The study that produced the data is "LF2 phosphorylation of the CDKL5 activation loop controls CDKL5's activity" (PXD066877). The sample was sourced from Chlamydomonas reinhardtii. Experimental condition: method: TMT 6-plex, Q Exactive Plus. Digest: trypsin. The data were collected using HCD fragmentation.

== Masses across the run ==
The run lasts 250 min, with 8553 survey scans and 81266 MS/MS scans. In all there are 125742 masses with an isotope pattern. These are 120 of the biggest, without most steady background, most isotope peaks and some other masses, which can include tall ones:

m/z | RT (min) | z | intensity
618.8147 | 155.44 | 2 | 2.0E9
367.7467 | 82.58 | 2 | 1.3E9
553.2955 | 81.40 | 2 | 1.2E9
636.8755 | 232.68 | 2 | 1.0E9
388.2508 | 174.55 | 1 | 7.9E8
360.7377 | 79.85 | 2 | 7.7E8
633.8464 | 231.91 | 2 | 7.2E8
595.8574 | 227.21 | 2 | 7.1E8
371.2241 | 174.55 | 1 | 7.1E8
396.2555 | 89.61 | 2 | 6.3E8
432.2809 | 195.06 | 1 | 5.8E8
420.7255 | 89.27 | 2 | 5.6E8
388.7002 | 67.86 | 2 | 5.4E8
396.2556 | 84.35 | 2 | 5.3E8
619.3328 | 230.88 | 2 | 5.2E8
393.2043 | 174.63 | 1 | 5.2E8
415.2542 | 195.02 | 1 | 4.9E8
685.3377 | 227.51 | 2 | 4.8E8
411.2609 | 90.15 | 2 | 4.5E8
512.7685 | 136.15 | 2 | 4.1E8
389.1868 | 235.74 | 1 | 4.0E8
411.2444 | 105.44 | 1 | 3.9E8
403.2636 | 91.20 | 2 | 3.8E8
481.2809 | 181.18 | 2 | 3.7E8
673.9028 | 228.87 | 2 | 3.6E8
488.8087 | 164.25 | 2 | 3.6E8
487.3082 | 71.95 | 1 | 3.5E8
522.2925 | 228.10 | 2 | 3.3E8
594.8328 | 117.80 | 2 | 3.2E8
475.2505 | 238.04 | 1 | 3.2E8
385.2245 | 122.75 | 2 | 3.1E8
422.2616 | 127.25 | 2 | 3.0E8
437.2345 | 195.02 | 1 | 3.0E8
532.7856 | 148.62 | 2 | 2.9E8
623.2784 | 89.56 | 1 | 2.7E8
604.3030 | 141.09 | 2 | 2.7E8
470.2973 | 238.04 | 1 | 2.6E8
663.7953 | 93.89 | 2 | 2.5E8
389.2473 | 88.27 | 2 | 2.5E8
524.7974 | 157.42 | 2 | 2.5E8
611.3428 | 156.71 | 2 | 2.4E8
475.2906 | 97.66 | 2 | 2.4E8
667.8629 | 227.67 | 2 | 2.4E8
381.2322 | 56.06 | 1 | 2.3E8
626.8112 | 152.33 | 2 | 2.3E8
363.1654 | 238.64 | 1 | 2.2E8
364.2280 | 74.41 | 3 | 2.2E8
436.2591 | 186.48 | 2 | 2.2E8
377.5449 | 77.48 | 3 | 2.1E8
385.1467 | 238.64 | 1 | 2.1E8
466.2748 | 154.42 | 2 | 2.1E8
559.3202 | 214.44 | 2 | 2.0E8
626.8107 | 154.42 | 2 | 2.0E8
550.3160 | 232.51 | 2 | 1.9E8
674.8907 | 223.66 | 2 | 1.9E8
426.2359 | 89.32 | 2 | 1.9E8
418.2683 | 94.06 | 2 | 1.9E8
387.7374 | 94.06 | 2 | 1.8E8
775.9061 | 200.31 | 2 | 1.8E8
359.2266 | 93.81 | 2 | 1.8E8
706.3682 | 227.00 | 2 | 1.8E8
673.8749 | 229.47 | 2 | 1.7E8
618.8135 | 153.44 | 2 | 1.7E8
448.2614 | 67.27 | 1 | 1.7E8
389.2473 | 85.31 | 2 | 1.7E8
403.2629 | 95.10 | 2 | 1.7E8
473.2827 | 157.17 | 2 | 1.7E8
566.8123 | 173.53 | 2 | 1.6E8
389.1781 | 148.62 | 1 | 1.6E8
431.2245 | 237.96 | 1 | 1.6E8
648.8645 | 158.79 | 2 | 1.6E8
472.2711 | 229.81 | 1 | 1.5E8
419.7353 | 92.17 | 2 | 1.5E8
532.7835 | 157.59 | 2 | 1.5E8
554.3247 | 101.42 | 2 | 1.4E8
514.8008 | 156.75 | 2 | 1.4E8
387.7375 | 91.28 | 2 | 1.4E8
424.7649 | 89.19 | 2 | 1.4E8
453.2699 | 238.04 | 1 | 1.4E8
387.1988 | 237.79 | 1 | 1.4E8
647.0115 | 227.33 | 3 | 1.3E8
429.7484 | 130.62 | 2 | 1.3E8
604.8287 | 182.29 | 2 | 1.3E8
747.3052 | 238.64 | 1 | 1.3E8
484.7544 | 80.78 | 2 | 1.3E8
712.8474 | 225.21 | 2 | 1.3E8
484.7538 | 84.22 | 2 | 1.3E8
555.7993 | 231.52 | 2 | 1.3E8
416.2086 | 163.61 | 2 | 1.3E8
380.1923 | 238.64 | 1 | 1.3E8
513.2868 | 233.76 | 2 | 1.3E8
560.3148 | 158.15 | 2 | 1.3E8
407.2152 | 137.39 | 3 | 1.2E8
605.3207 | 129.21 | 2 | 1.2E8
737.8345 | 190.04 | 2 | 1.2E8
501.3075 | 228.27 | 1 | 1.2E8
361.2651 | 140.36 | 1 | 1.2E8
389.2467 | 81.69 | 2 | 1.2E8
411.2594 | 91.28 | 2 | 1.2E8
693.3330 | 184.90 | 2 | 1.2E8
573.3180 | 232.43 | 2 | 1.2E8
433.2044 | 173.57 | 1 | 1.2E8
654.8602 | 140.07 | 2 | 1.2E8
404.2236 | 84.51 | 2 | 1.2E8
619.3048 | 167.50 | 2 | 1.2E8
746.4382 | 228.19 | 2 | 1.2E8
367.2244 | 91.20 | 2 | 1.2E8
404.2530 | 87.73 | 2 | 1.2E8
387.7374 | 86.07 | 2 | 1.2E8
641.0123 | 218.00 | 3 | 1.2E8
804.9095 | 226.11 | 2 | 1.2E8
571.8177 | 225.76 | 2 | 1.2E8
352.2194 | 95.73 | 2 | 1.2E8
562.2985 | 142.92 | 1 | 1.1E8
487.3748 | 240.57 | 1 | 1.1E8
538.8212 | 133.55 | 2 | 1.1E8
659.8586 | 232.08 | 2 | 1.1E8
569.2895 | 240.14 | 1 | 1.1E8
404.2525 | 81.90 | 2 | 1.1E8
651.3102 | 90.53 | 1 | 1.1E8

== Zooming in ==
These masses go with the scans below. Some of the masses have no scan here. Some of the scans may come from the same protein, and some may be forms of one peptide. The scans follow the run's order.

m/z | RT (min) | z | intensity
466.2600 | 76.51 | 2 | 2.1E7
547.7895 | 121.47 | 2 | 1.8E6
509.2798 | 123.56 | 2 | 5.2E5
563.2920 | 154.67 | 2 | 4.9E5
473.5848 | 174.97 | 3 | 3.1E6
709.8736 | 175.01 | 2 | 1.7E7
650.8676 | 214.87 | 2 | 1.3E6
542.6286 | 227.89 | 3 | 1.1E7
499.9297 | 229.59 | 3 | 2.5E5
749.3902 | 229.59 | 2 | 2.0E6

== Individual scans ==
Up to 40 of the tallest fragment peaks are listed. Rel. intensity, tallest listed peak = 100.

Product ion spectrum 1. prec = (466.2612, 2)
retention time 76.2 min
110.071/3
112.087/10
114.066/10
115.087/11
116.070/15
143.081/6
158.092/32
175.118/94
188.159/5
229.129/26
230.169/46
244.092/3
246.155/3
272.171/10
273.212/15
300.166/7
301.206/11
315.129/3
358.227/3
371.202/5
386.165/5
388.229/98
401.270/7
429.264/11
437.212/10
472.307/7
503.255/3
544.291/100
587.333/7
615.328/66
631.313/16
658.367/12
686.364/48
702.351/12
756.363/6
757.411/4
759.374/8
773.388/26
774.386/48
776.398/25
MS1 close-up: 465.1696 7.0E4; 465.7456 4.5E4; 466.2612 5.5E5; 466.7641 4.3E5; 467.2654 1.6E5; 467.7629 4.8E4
Ions assigned:
  175.118 y1+
  246.155 y2+
  388.229 y4+
  503.255 y5+
  631.313 y7+
  301.206 b1+
  358.227 b2+
  429.264 b3+
  544.291 b4+
  615.328 b5+
  686.364 b6+
  158.092 y1-NH3+
  229.129 y2-NH3+
  300.166 y3-NH3+
  371.202 y4-NH3+
  273.212 a1+
  401.270 a3+
  587.333 a5+
  658.367 a6+
  115.087 AA-CO internal
  143.081 AA internal
  244.092 GAD internal
  315.129 GADA internal
  112.087 imm R-NH3
  230.169 tag ion
Peptide call: (tmt)-AGADAAAR
Conf.: firm, 98%

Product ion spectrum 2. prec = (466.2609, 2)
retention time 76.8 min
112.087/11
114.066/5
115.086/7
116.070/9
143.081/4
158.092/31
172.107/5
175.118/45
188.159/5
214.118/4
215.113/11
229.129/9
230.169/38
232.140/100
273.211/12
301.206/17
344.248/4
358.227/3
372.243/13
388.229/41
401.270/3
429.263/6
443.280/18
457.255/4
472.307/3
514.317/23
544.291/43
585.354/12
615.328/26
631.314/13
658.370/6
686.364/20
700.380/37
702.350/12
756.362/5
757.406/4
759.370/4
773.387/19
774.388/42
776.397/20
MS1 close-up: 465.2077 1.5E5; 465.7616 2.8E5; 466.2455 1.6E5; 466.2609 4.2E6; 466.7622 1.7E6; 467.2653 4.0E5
The same precursor as scan 1. Recurring here: scan 1's b2+, b3+, b4+, b5+, b6+, y1+, y4+ and y7+.
Ions assigned:
  175.118 y1+
  388.229 y4+
  631.314 y7+
  301.206 b1+
  358.227 b2+
  429.263 b3+
  544.291 b4+
  615.328 b5+
  686.364 b6+
  757.406 b7+
  158.092 y1-NH3+
  229.129 y2-NH3+
  273.211 a1+
  401.270 a3+
  658.370 a6+
  457.255 prec-H2O++
  214.118 AAA internal
  112.087 imm R-NH3
  230.169 tag ion
Peptide call: (tmt)-AGADAAAR
Conf.: good, 95%

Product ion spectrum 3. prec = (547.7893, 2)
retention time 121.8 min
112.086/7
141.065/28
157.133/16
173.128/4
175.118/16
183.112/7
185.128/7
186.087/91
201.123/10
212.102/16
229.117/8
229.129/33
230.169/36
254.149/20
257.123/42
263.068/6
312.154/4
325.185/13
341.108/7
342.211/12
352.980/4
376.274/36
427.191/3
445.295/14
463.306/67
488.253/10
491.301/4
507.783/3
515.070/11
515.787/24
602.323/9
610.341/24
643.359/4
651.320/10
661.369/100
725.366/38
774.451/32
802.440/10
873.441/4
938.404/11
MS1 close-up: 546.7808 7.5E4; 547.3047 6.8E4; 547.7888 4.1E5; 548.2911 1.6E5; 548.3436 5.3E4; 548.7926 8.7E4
Ions assigned:
  376.274 y1+
  463.306 y2+
  610.341 y3+
  725.366 y4+
  186.087 b3+
  257.123 b4+
  445.295 y2-H2O+
  661.369 y4-CH4SO+
  774.451 y5-CH4SO+
  229.129 a4+
  515.787 prec-CH4SO++
  230.169 tag ion
Peptide call: GGAALDM(ox)SK(tmt)
Conf.: firm, 99%

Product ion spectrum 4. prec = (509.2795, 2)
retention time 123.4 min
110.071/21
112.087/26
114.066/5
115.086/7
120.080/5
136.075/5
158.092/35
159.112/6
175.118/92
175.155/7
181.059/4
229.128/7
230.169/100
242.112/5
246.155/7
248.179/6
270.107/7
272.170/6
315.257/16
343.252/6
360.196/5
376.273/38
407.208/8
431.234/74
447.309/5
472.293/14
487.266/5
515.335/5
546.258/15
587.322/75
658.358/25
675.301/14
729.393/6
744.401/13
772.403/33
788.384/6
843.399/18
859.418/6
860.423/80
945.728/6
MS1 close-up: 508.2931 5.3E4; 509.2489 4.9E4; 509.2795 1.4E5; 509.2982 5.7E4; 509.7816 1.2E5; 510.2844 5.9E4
Ions assigned:
  175.118 y1+
  246.155 y2+
  360.196 y3+
  431.234 y4+
  546.258 y5+
  675.301 y6+
  343.252 b1+
  472.293 b2+
  587.322 b3+
  658.358 b4+
  772.403 b5+
  158.092 y1-NH3+
  229.128 y2-NH3+
  315.257 a1+
  744.401 a5+
  112.087 imm R-NH3
  230.169 tag ion
Peptide call: (tmt)-IEDANAR
Conf.: firm, 99%

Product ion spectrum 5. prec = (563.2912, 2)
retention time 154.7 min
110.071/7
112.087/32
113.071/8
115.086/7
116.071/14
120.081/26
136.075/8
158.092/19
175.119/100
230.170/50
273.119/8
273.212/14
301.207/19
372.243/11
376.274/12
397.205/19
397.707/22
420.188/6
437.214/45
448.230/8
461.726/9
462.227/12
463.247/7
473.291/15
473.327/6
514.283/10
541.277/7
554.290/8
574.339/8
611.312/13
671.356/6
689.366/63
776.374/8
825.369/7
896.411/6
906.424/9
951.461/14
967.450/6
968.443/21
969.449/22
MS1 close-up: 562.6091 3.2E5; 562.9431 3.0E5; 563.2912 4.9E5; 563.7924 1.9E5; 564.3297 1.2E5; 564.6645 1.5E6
Ions assigned:
  175.119 y1+
  437.214 y3+
  825.369 y7+
  301.207 b1+
  372.243 b2+
  473.291 b3+
  574.339 b4+
  689.366 b5+
  951.461 b7+
  158.092 y1-NH3+
  273.119 y2-NH3+
  420.188 y3-NH3+
  671.356 b5-H2O+
  273.212 a1+
  554.290 prec-H2O++
  112.087 imm R-NH3
  120.081 imm F
  230.170 tag ion
Peptide call: (tmt)-AATTDFDR
Conf.: firm, 99%

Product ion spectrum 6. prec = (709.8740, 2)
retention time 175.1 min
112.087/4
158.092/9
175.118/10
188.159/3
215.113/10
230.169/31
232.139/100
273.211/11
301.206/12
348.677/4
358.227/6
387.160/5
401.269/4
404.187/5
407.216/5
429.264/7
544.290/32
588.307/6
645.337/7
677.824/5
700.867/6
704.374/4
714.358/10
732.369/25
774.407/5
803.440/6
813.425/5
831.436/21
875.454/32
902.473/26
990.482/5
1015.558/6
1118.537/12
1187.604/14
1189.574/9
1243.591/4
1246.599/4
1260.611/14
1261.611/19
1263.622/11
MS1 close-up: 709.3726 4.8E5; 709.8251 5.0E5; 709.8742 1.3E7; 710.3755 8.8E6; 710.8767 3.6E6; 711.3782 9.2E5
Ions assigned:
  175.118 y1+
  232.139 y2+
  404.187 y4+
  588.307 y6+
  774.407 y8+
  875.454 y9+
  990.482 y10+
  1118.537 y12+
  301.206 b1+
  358.227 b2+
  429.264 b3+
  544.290 b4+
  645.337 b5+
  732.369 b6+
  831.436 b7+
  902.473 b8+
  1015.558 b9+
  1187.604 b11+
  158.092 y1-NH3+
  215.113 y2-NH3+
  387.160 y4-NH3+
  714.358 b6-H2O+
  813.425 b7-H2O+
  273.211 a1+
  401.269 a3+
  704.374 a6+
  803.440 a7+
  700.867 prec-H2O++
  112.087 imm R-NH3
  230.169 tag ion
Peptide call: (tmt)-AGADTSVAIGDGR
Conf.: firm, 99%

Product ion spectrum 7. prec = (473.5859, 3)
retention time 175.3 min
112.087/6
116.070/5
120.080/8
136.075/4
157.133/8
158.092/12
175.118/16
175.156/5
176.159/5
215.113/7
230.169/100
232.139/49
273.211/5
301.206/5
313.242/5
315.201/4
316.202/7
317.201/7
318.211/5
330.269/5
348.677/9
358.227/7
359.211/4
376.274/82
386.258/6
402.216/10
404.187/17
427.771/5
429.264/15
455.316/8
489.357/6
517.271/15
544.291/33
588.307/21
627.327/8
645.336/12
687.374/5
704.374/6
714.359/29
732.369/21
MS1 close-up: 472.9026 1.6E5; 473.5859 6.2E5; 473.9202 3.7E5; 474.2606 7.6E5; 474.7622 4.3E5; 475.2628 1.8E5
The same neutral mass as scan 6, at another charge and at about the same time. Recurring here: that scan's b3+, b4+, b5+, b6+, y1+, y2+, y4+ and y6+.
Ions assigned:
  175.118 y1+
  232.139 y2+
  404.187 y4+
  517.271 y5+
  588.307 y6+
  687.374 y7+
  301.206 b1+
  358.227 b2+
  429.264 b3+
  544.291 b4+
  645.336 b5+
  732.369 b6+
  158.092 y1-NH3+
  215.113 y2-NH3+
  627.327 b5-H2O+
  714.359 b6-H2O+
  273.211 a1+
  704.374 a6+
  112.087 imm R-NH3
  230.169 tag ion
Peptide call: (tmt)-AGADTSVAIGDGR
Conf.: firm, 99%

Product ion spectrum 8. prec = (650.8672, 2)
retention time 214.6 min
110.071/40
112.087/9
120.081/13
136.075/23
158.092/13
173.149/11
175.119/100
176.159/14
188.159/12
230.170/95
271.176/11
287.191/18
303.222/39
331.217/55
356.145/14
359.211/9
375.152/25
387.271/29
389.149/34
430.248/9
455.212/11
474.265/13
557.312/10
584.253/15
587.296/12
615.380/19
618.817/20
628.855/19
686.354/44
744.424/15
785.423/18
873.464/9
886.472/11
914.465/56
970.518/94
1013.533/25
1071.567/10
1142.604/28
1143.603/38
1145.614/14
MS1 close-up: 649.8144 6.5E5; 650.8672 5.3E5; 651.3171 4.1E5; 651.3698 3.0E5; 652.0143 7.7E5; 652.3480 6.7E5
Ions assigned:
  175.119 y1+
  387.271 y3+
  615.380 y5+
  744.424 y6+
  873.464 y7+
  970.518 y8+
  331.217 b1+
  557.312 b3+
  686.354 b4+
  785.423 b5+
  914.465 b6+
  1013.533 b7+
  158.092 y1-NH3+
  271.176 y2-NH3+
  303.222 a1+
  886.472 a6+
  356.145 PEE internal
  455.212 PEEV internal
  584.253 PEEVE internal
  112.087 imm R-NH3
  230.170 tag ion
Peptide call: (tmt)-TPEEVEVIR
Conf.: firm, 99%

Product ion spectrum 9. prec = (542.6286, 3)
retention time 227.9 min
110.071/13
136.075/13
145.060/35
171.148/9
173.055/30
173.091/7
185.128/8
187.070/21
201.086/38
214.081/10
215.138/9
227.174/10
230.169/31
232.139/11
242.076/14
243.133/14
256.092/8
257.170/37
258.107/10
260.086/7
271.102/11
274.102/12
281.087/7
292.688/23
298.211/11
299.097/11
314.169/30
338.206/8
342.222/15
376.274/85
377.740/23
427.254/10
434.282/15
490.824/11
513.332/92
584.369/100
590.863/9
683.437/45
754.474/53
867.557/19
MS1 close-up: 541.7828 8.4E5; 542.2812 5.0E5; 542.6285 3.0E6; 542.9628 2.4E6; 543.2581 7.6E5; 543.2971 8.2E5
Ions assigned:
  376.274 y1+
  513.332 y2+
  257.170 y2++
  584.369 y3+
  292.688 y3++
  683.437 y4+
  342.222 y4++
  754.474 y5+
  377.740 y5++
  867.557 y6+
  434.282 y6++
  490.824 y7++
  590.863 y9++
  173.055 b2+
  260.086 b3+
  242.076 b3-H2O+
  299.097 b4-H2O+
  145.060 a2+
  173.091 EA-CO internal
  185.128 LA internal
  187.070 GE internal
  201.086 EA internal
  215.138 EL-CO internal
  227.174 LL internal
  243.133 EL internal
  256.092 SGE-H2O internal
  258.107 GEA internal
  274.102 SGE internal
  298.211 LLA internal
  314.169 AEL internal
  427.254 AELL internal
  110.071 imm H
  230.169 tag ion
Peptide call: GDSGEAELLAVAHK(tmt)
Conf.: firm, 99%

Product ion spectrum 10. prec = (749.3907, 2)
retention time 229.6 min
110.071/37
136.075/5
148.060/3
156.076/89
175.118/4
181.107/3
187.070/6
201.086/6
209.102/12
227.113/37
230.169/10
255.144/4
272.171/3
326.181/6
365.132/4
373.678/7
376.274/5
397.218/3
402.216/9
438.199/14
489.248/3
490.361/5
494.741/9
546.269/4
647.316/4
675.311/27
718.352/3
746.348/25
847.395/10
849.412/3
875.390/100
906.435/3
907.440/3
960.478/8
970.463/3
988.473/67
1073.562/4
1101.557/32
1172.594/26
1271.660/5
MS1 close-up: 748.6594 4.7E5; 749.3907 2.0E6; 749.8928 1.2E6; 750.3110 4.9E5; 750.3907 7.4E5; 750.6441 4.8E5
Ions assigned:
  156.076 y1+
  227.113 y2+
  326.181 y3+
  397.218 y4+
  402.216 b2+
  489.248 b3+
  546.269 b4+
  675.311 b5+
  746.348 b6+
  875.390 b7+
  988.473 b8+
  1101.557 b9+
  1172.594 b10+
  1271.660 b11+
  209.102 y2-H2O+
  970.463 b8-H2O+
  647.316 a5+
  718.352 a6+
  847.395 a7+
  960.478 a8+
  1073.562 a9+
  187.070 GE internal
  201.086 EA internal
  110.071 imm H
  230.169 tag ion
Peptide call: (tmt)-GDSGEAELLAVAH
Conf.: firm, 99%

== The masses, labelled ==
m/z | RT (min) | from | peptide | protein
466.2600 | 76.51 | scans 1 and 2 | (tmt)-AGADAAAR | Uncharacterized protein (A0A2K3CS38)
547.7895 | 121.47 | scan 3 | GGAALDM(ox)SK(tmt) | 5-methyltetrahydropteroyltriglutamate--homocysteine methyltransferase (Q39586)
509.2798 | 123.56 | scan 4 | (tmt)-IEDANAR | Pherophorin domain-containing protein (A0A2K3E1H8)
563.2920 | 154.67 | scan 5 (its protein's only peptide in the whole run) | (tmt)-AATTDFDR | Large ribosomal subunit protein eL14 domain-containing protein (A8IQE3) (rests on one peptide)
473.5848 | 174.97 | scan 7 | (tmt)-AGADTSVAIGDGR | Uncharacterized protein (A0A2K3CS38)
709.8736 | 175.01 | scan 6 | (tmt)-AGADTSVAIGDGR | Uncharacterized protein (A0A2K3CS38)
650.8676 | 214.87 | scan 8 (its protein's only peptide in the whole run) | (tmt)-TPEEVEVIR | Xaa-Pro dipeptidase (A0A2K3DKJ4) (rests on one peptide)
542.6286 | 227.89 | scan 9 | GDSGEAELLAVAHK(tmt) | 5-methyltetrahydropteroyltriglutamate--homocysteine methyltransferase (Q39586)
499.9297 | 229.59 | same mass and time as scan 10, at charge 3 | (tmt)-GDSGEAELLAVAH | 5-methyltetrahydropteroyltriglutamate--homocysteine methyltransferase (Q39586)
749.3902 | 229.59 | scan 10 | (tmt)-GDSGEAELLAVAH | 5-methyltetrahydropteroyltriglutamate--homocysteine methyltransferase (Q39586)

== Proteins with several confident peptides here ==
- Scans 1, 2, 6 and 7: 2 peptides of Uncharacterized protein (CHLRE_17g746697v5, A0A2K3CS38). These scans cover residues 187-194 and 465-477 of its 504 residues.
- Scans 3, 9 and 10: 3 peptides of 5-methyltetrahydropteroyltriglutamate--homocysteine methyltransferase (Q39586). These scans cover residues 28-41 and 97-105 of its 814 residues.